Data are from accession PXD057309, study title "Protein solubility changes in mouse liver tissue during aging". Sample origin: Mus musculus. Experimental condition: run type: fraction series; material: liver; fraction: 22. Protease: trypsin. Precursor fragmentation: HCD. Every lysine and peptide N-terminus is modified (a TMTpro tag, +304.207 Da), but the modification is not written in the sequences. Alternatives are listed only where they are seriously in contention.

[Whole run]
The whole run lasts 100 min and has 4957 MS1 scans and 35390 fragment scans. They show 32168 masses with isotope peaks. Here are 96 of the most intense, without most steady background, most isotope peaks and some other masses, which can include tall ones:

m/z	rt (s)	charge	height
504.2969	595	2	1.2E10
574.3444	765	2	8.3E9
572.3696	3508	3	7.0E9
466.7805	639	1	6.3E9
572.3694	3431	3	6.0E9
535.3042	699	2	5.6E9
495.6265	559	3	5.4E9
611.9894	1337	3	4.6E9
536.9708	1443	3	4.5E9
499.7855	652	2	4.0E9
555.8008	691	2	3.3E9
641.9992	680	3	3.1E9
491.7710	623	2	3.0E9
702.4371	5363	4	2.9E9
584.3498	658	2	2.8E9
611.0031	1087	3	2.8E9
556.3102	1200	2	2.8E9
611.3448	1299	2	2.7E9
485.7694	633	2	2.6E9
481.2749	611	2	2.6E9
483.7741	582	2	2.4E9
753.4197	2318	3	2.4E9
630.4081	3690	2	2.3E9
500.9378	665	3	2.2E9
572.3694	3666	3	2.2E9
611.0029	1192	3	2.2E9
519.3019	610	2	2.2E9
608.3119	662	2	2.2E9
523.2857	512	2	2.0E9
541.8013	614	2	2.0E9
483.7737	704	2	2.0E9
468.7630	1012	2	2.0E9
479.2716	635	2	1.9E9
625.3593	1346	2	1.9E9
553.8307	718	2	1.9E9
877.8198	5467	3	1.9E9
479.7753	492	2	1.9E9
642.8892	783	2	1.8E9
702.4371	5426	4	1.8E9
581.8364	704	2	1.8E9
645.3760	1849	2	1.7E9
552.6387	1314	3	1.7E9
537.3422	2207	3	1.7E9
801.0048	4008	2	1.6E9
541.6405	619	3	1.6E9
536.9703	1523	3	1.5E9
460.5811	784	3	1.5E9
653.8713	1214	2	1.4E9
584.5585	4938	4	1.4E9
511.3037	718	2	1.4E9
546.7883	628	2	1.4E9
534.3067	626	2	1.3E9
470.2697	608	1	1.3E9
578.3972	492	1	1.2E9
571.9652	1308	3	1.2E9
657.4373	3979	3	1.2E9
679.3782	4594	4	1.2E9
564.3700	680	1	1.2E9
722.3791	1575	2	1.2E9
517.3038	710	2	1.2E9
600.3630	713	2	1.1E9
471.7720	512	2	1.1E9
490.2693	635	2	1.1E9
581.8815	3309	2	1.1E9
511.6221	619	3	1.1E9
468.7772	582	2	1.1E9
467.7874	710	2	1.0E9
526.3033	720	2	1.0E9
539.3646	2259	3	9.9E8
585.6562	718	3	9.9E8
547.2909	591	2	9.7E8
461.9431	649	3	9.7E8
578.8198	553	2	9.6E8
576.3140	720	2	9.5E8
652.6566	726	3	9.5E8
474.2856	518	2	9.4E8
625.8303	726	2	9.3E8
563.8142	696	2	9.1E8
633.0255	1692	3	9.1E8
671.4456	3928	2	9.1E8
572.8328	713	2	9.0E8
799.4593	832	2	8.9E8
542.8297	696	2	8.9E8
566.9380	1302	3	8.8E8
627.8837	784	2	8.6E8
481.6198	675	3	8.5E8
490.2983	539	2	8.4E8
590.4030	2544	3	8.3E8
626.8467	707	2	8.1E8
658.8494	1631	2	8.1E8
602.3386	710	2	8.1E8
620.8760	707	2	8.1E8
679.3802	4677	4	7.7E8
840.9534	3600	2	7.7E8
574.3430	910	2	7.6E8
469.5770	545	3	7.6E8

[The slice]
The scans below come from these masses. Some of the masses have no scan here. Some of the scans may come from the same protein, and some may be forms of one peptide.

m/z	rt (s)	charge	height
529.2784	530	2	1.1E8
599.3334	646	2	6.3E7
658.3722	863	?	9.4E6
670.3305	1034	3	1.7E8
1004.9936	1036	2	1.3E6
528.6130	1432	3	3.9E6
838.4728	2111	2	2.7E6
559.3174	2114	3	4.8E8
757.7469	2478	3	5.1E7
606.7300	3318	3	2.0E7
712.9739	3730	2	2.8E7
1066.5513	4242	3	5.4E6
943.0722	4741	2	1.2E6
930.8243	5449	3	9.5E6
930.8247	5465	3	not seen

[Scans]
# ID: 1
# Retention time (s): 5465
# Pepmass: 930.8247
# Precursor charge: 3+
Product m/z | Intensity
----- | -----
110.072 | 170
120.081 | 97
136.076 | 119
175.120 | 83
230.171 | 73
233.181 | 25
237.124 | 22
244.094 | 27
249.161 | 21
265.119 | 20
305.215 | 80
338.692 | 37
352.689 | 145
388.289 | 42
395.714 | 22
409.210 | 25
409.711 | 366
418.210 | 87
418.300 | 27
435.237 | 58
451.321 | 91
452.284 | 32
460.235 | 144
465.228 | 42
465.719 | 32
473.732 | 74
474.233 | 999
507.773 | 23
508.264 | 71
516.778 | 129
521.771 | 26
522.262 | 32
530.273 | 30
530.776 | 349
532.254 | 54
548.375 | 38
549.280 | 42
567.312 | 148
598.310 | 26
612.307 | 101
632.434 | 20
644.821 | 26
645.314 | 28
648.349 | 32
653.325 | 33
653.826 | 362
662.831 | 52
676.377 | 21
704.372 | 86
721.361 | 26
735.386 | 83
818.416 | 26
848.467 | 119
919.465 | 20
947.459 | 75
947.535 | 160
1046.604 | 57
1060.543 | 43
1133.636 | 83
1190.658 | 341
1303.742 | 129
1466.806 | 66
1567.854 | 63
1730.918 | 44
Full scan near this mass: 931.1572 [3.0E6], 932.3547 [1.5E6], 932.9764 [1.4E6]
Match: FDHNEIYTYIGSVVISVNPYR (confidence 99%)
Source protein: Unconventional myosin-Ib (Myo1b, P46735)
Peak identities:
110.072: imm. H
120.081: imm. F
136.076: imm. Y
175.120: y1
237.124: internal-YT-CO
244.094: internal-NE
265.119: internal-YT
305.215: whole tag
352.689: b3++
409.711: b4++
418.210: y3-NH3
435.237: y3
452.284: b1
465.228: b5-H2O++
465.719: b5-NH3++
474.233: b5++
521.771: b6-H2O++
522.262: b6-NH3++
530.776: b6++
532.254: y4-NH3
549.280: y4
567.312: b2
612.307: b7++
648.349: y5
653.826: b8-H2O++
662.831: b8++
676.377: a3
704.372: b3
735.386: y6
818.416: b4
848.467: y7
919.465: a5
947.459: b5
947.535: y8
1046.604: y9
1060.543: b6
1133.636: y10
1190.658: y11
1303.742: y12
1466.806: y13
1567.854: y14
1730.918: y15

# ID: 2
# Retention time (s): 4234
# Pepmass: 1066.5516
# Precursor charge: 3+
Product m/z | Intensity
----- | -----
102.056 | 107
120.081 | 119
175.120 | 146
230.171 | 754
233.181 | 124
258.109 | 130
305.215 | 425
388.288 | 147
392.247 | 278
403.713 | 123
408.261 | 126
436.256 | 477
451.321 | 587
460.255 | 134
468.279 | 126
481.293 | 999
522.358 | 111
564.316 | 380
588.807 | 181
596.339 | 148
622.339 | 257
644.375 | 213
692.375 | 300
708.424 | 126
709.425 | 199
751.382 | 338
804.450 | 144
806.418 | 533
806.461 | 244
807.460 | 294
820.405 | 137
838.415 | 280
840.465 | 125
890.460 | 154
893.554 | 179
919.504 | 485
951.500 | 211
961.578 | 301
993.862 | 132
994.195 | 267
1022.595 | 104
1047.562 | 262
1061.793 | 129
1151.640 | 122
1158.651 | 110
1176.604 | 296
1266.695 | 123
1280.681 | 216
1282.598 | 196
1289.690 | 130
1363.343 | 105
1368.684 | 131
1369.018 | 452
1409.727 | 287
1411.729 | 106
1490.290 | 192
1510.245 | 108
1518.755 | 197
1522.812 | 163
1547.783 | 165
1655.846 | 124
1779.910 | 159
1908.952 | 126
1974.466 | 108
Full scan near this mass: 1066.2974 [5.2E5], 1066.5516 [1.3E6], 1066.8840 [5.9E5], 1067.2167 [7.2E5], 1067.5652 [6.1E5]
Match: MQQNIQELEEQLEEEESARQK (confidence 99%)
Source protein: Myosin-9 (Myh9, Q8VDD5)
Peak identities:
102.056: imm. E
305.215: whole tag
408.261: a1
436.256: b1
451.321: y1
564.316: b2
692.375: b3
806.418: b4
890.460: y12++
893.554: y5
919.504: b5
1022.595: y6
1047.562: b6
1151.640: y7
1176.604: b7
1280.681: y8
1289.690: b8
1409.727: y9
1522.812: y10
1547.783: b10
1779.910: y12
1908.952: y13

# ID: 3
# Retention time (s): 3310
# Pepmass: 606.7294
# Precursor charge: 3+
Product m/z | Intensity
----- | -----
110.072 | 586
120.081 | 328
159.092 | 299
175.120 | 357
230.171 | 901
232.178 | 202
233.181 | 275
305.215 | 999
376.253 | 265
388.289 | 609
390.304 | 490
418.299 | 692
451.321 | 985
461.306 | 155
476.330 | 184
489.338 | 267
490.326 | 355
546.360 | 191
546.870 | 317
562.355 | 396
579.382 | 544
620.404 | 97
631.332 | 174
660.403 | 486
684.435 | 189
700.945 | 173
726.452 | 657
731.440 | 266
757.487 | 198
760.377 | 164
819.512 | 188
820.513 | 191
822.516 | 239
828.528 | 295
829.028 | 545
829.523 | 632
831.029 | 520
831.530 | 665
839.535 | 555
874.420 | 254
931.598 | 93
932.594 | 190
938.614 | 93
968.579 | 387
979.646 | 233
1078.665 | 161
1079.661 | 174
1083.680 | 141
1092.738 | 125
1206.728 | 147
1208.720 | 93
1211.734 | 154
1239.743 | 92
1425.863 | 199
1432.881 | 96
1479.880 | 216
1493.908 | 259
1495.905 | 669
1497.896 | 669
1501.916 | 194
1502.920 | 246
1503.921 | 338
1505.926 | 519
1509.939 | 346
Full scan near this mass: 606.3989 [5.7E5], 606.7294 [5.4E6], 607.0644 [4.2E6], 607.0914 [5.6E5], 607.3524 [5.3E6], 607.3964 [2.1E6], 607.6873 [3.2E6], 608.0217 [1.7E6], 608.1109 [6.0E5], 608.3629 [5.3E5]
Match: IKELFQK (confidence 99%)
Source protein: Transmembrane 7 superfamily member 3 (Tm7sf3, Q9CRG1)
Peak identities:
120.081: imm. F
305.215: whole tag
390.304: a1
418.299: b1
451.321: y1
490.326: b3++
546.870: b4++
562.355: y2-NH3
579.382: y2
620.404: b5++
684.435: b6++
700.945: y6++
726.452: y3
822.516: y4-NH3
839.535: y4
968.579: y5
979.646: b3
1092.738: b4

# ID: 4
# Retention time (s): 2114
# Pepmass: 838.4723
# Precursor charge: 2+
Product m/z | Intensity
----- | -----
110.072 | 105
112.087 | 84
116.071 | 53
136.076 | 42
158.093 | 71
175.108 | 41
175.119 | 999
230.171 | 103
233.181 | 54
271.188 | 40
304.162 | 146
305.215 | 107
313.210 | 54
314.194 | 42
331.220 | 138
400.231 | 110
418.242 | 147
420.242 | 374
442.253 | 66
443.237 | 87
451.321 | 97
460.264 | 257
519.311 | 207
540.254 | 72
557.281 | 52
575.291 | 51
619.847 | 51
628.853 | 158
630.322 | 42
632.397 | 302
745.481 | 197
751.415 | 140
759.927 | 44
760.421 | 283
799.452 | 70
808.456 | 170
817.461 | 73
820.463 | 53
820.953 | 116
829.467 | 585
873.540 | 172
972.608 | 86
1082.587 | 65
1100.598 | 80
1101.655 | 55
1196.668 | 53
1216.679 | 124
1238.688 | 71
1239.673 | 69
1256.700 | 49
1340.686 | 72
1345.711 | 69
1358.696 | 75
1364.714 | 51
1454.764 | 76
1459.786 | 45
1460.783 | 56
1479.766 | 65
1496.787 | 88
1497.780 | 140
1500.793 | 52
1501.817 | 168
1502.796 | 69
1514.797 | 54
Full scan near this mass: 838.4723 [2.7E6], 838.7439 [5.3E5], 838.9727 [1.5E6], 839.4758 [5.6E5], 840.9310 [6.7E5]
Match: DVLLQVEDERR (confidence 99%)
Source protein: Myosin-9 (Myh9, Q8VDD5)
Peak identities:
112.087: imm. R-NH3
158.093: y1-NH3
175.119: y1
305.215: whole tag
313.210: y2-H2O
314.194: y2-NH3
331.220: y2
420.242: b1
442.253: y3-H2O
443.237: y3-NH3
460.264: y3
519.311: b2
557.281: y4-H2O
575.291: y4
619.847: y10-H2O++
628.853: y10++
632.397: b3
745.481: b4
751.415: b10++
829.467: precursor-H2O++
873.540: b5
972.608: b6
1101.655: b7
1216.679: b8
1238.688: y10-H2O
1239.673: y10-NH3
1256.700: y10
1345.711: b9
1501.817: b10

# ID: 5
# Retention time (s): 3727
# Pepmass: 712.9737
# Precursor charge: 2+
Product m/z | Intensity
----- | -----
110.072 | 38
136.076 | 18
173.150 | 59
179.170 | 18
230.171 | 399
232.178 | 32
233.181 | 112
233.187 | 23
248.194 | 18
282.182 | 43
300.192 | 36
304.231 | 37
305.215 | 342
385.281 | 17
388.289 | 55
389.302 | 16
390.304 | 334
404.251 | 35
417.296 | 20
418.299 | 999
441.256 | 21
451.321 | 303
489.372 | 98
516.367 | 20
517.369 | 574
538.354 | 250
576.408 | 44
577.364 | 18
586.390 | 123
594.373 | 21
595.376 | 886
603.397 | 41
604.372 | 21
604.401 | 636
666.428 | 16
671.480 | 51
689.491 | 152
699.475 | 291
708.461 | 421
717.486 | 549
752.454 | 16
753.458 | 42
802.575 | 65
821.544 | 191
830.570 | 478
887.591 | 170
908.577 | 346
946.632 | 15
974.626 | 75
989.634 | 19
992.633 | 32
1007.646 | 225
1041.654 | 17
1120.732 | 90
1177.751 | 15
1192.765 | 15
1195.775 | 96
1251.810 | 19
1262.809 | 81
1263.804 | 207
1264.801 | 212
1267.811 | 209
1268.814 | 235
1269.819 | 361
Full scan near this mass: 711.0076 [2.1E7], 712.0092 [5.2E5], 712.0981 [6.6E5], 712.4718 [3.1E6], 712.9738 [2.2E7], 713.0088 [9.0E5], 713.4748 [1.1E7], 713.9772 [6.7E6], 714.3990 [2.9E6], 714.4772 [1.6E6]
Match: LVSLIGSK (confidence 99%)
Source protein: Proteasome subunit alpha type-1 (Psma1, Q9R1P4)
Peak identities:
282.182: internal-VSL-H2O
300.192: internal-VSL
305.215: whole tag
390.304: a1
418.299: b1
451.321: y1
489.372: a2
517.369: b2
538.354: y2
576.408: a3
577.364: y3-H2O
586.390: b3-H2O
595.376: y3
604.401: b3
689.491: a4
699.475: b4-H2O
708.461: y4
717.486: b4
802.575: a5
821.544: y5
830.570: b5
887.591: b6
908.577: y6
946.632: a7
974.626: b7
989.634: y7-H2O
1007.646: y7

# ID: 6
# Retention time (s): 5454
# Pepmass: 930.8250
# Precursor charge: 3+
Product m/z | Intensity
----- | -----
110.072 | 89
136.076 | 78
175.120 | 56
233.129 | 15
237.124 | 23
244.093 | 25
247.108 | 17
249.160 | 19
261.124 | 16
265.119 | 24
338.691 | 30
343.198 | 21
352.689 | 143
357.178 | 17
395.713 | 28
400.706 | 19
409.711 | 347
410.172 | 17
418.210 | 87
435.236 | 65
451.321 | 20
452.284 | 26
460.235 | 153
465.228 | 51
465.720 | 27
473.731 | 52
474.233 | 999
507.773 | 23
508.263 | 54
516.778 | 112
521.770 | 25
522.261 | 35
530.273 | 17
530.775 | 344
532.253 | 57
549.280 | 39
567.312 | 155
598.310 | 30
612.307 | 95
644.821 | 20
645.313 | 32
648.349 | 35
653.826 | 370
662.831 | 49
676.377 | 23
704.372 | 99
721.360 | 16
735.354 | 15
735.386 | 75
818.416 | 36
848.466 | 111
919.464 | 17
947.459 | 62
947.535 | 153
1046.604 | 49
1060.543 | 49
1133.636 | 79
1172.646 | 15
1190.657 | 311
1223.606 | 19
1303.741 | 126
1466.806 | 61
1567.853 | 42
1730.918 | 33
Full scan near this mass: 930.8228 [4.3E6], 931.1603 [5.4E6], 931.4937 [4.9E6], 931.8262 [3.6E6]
The same precursor as scan 1 and at about the same time. Shared peaks include scan 1's y8, y9, y10, y11, y12, y13, y14 and y15.
Match: FDHNEIYTYIGSVVISVNPYR (confidence 99%)
Source protein: Unconventional myosin-Ib (Myo1b, P46735)
Peak identities:
110.072: imm. H
136.076: imm. Y
175.120: y1
233.129: internal-PY-CO
237.124: internal-YT-CO
244.093: internal-NE
247.108: internal-YT-H2O
261.124: internal-PY
265.119: internal-YT
343.198: internal-GSVV
352.689: b3++
357.178: internal-NEI
400.706: b4-H2O++
409.711: b4++
418.210: y3-NH3
435.236: y3
452.284: b1
465.228: b5-H2O++
465.720: b5-NH3++
474.233: b5++
521.770: b6-H2O++
522.261: b6-NH3++
530.775: b6++
532.253: y4-NH3
549.280: y4
567.312: b2
612.307: b7++
648.349: y5
653.826: b8-H2O++
662.831: b8++
676.377: a3
704.372: b3
735.354: b9-H2O++
735.386: y6
818.416: b4
848.466: y7
919.464: a5
947.459: b5
947.535: y8
1046.604: y9
1060.543: b6
1133.636: y10
1172.646: y11-H2O
1190.657: y11
1223.606: b7
1303.741: y12
1466.806: y13
1567.853: y14
1730.918: y15

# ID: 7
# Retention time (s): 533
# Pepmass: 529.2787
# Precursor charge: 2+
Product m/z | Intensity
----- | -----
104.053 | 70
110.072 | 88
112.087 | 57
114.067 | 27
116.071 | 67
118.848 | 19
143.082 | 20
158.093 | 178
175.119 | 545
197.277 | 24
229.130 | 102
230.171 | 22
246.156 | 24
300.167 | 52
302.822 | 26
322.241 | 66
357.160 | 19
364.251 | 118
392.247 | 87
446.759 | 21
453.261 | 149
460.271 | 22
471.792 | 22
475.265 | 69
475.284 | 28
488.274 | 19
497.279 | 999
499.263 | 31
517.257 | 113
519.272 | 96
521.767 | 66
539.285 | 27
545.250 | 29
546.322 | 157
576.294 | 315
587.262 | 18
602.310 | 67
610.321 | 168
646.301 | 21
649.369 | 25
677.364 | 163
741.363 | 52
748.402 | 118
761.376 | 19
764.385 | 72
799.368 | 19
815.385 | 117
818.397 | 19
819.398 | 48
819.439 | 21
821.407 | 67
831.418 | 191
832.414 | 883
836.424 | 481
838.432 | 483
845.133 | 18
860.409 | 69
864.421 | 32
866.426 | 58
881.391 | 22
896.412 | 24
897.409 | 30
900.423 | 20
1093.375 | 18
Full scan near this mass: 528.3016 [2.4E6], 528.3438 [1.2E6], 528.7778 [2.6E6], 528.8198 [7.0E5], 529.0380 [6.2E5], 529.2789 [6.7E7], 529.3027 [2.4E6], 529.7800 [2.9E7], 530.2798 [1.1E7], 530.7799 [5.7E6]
Match: SM[Oxidation]AMAAR (confidence 99%)
Source protein: Myosin-9 (Myh9, Q8VDD5)
Peak identities:
104.053: imm. M
112.087: imm. R-NH3
158.093: y1-NH3
175.119: y1
229.130: y2-NH3
246.156: y2
300.167: y3-NH3
364.251: a1
392.247: b1
475.284: b2-CH4SO
497.279: precursor-CH4SO++
519.272: y5
539.285: b2
546.322: b3-CH4SO
602.310: y6-CH4SO
610.321: b3
677.364: b4-CH4SO
741.363: b4
748.402: b5-CH4SO
819.439: b6-CH4SO

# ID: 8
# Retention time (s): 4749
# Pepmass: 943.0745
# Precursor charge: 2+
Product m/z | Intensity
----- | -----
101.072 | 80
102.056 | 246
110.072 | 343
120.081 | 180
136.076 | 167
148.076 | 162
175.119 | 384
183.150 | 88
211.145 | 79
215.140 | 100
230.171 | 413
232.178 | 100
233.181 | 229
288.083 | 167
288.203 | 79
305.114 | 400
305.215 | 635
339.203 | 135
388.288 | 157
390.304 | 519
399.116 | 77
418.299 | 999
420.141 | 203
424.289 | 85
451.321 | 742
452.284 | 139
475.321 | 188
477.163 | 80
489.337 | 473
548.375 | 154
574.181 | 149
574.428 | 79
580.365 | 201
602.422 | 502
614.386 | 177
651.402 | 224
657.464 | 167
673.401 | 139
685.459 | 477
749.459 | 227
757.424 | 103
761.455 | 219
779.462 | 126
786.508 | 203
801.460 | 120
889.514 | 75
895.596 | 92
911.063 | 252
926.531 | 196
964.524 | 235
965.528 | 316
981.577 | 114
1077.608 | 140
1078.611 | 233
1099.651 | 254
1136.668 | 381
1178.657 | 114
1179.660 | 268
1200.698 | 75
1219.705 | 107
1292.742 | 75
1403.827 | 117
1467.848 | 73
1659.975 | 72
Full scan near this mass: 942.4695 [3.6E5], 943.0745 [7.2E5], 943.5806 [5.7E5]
Match: IGPITPLQFYK (confidence 90%)
Source protein: Bleomycin hydrolase (Blmh, Q8R016)
Peak identities:
101.072: imm. Q
120.081: imm. F
136.076: imm. Y
305.215: whole tag
339.203: internal-PLQ
390.304: a1
418.299: b1
451.321: y1
475.321: b2
614.386: y2
657.464: a4
685.459: b4
761.455: y3
786.508: b5
889.514: y4
1099.651: y6
1200.698: y7
1467.848: y10

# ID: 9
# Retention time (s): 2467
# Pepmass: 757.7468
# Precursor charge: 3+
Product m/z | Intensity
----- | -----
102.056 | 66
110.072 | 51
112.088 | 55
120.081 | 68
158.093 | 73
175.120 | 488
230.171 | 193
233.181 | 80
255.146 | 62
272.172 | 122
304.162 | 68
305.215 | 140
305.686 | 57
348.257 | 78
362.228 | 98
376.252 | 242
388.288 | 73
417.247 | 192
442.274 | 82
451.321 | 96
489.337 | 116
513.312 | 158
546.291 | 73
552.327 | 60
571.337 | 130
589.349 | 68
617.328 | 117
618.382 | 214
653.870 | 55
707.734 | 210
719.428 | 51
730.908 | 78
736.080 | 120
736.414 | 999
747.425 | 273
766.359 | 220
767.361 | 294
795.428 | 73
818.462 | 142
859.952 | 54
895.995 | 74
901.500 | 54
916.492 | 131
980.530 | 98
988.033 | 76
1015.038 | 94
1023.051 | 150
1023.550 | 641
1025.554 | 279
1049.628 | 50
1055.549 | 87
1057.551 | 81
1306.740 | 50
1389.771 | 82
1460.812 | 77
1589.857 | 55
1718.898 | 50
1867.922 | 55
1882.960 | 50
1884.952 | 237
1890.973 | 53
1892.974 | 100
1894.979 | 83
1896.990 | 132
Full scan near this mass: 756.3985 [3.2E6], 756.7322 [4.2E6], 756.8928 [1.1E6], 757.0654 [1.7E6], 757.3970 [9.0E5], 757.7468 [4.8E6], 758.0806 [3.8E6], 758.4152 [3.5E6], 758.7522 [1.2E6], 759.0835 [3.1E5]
Match: ALEEAM[Oxidation]EQKAELER (confidence 99%)
Source protein: Myosin-9 (Myh9, Q8VDD5)
Peak identities:
102.056: imm. E
112.088: imm. R-NH3
158.093: y1-NH3
175.120: y1
304.162: y2
305.215: whole tag
348.257: a1
376.252: b1
417.247: y3
489.337: b2
546.291: y4
589.349: y7++
617.328: y5
618.382: b3
653.870: y8++
719.428: a4
736.414: precursor-CH4SO+++
747.425: b4
818.462: b5
901.500: b6-CH4SO
1049.628: y6
1306.740: y8
1389.771: y9-CH4SO
1460.812: y10-CH4SO
1589.857: y11-CH4SO
1718.898: y12-CH4SO

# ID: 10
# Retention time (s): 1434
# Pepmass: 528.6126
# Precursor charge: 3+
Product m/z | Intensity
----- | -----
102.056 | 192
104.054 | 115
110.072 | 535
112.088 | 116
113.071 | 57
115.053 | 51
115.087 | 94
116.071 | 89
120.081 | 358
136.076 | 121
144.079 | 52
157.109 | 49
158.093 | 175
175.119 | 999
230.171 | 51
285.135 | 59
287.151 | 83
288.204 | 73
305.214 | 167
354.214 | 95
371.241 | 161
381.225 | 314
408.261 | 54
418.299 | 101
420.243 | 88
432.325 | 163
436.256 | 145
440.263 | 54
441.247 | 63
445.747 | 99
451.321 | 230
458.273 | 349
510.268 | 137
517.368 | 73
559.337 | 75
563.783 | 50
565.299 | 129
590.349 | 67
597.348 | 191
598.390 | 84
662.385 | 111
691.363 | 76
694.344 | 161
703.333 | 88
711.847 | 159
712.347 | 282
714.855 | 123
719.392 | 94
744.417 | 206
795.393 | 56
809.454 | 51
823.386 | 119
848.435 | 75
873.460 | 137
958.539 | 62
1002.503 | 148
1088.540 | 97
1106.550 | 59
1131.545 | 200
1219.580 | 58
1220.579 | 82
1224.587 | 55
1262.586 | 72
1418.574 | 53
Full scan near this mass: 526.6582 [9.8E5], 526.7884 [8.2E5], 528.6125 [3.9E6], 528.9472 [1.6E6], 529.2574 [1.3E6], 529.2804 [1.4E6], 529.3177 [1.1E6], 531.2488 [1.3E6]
Match: MEEEFRSPVR (confidence 99%)
Source protein: E3 ubiquitin-protein ligase MYCBP2 (Mycbp2, Q7TPH6)
Peak identities:
102.056: imm. E
104.054: imm. M
112.088: imm. R-NH3
120.081: imm. F
157.109: y1-H2O
158.093: y1-NH3
175.119: y1
305.214: whole tag
354.214: y3-NH3
371.241: y3
381.225: y6++
408.261: a1
436.256: b1
440.263: y4-H2O
441.247: y4-NH3
445.747: y7++
458.273: y4
510.268: y8++
563.783: b6++
565.299: b2
597.348: y5-NH3
694.344: b3
744.417: y6-NH3
795.393: a4
823.386: b4
873.460: y7-NH3
1002.503: y8-NH3
1131.545: y9-NH3

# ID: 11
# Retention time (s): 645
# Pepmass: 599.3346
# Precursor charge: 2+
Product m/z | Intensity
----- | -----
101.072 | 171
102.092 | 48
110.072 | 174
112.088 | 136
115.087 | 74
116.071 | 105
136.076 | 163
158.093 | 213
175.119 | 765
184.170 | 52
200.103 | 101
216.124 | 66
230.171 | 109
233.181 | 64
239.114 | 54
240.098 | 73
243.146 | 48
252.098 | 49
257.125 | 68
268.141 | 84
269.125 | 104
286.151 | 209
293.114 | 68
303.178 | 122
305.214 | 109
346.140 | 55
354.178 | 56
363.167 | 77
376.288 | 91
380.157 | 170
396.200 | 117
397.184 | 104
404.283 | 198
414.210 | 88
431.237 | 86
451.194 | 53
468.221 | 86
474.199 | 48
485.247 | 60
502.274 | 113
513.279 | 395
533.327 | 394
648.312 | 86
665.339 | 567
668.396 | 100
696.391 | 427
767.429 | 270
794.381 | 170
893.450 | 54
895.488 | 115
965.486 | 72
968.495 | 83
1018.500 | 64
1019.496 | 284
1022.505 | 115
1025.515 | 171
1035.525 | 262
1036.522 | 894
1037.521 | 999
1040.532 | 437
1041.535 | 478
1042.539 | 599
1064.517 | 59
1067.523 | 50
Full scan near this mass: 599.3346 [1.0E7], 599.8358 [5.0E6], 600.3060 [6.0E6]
Match: VEYAQQR (confidence 99%)
Source protein: Transmembrane protein 9B (Tmem9b, Q9JJR8)
Peak identities:
101.072: imm. Q
112.088: imm. R-NH3
136.076: imm. Y
158.093: y1-NH3
175.119: y1
286.151: y2-NH3
303.178: y2
305.214: whole tag
363.167: internal-YAQ
376.288: a1
404.283: b1
414.210: y3-NH3
431.237: y3
485.247: y4-NH3
502.274: y4
533.327: b2
648.312: y5-NH3
665.339: y5
668.396: a3
696.391: b3
767.429: b4
794.381: y6
895.488: b5

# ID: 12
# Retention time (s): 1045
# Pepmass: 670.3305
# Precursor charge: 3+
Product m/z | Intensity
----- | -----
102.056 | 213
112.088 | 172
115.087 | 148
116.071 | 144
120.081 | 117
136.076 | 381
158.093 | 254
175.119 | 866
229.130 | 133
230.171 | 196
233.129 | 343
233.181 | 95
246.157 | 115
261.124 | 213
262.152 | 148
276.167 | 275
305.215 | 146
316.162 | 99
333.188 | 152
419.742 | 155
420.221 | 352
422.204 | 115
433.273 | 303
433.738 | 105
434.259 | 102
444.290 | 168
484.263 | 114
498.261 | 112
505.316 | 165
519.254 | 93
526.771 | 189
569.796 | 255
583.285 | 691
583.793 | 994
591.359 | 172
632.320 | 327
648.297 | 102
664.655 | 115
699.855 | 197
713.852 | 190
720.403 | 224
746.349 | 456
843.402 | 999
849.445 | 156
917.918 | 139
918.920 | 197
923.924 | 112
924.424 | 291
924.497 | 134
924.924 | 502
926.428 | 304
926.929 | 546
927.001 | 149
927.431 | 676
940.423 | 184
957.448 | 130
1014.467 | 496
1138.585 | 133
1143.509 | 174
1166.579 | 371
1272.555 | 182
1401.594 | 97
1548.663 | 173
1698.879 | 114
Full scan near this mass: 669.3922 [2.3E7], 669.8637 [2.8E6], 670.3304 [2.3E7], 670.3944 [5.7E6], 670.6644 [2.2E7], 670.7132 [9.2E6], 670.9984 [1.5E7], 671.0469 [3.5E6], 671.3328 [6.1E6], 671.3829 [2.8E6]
Match: RFEEEGNPYYSSAR (confidence 99%)
Source protein: Methylcrotonoyl-CoA carboxylase beta chain, mitochondrial (Mccc2, Q3ULD5)
Peak identities:
102.056: imm. E
112.088: imm. R-NH3
120.081: imm. F
136.076: imm. Y
158.093: y1-NH3
175.119: y1
229.130: y2-NH3
233.129: internal-PY-CO
246.157: y2
261.124: internal-PY
305.215: whole tag
316.162: y3-NH3
333.188: y3
420.221: y4
422.204: y7++
433.738: b4++
498.261: b5++
526.771: b6++
583.285: y5
583.793: b7++
591.359: b2-NH3
632.320: b8++
664.655: precursor-NH3+++
713.852: b9++
720.403: b3-NH3
746.349: y6
843.402: y7
849.445: b4-NH3
940.423: y8-NH3
957.448: y8
1014.467: y9
1138.585: a7
1143.509: y10
1166.579: b7
1272.555: y11
1401.594: y12
1548.663: y13

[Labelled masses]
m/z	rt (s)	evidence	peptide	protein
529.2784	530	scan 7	SM[Oxidation]AMAAR	Myh9
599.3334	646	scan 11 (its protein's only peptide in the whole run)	VEYAQQR	Tmem9b (rests on one peptide)
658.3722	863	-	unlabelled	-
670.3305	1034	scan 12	RFEEEGNPYYSSAR	Mccc2
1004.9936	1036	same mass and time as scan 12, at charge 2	RFEEEGNPYYSSAR	Mccc2
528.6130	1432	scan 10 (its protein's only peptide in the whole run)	MEEEFRSPVR	Mycbp2 (rests on one peptide)
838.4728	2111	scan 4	DVLLQVEDERR	Myh9
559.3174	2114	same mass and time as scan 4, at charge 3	DVLLQVEDERR	Myh9
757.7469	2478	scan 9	ALEEAM[Oxidation]EQKAELER	Myh9
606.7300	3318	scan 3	IKELFQK	Tm7sf3
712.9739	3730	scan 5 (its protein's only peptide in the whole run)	LVSLIGSK	Psma1 (rests on one peptide)
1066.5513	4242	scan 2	MQQNIQELEEQLEEEESARQK	Myh9
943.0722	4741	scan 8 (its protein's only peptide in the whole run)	IGPITPLQFYK	Blmh (rests on one peptide)
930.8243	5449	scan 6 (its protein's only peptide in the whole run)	FDHNEIYTYIGSVVISVNPYR	Myo1b (rests on one peptide)
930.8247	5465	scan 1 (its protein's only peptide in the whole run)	FDHNEIYTYIGSVVISVNPYR	Myo1b (rests on one peptide)

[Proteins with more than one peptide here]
- Scans 2, 4, 7 and 9: 4 peptides of Myosin-9 (Myh9, Q8VDD5). These scans cover residues 941-961, 1484-1497, 1606-1612 and 1846-1856 of its 1960 residues.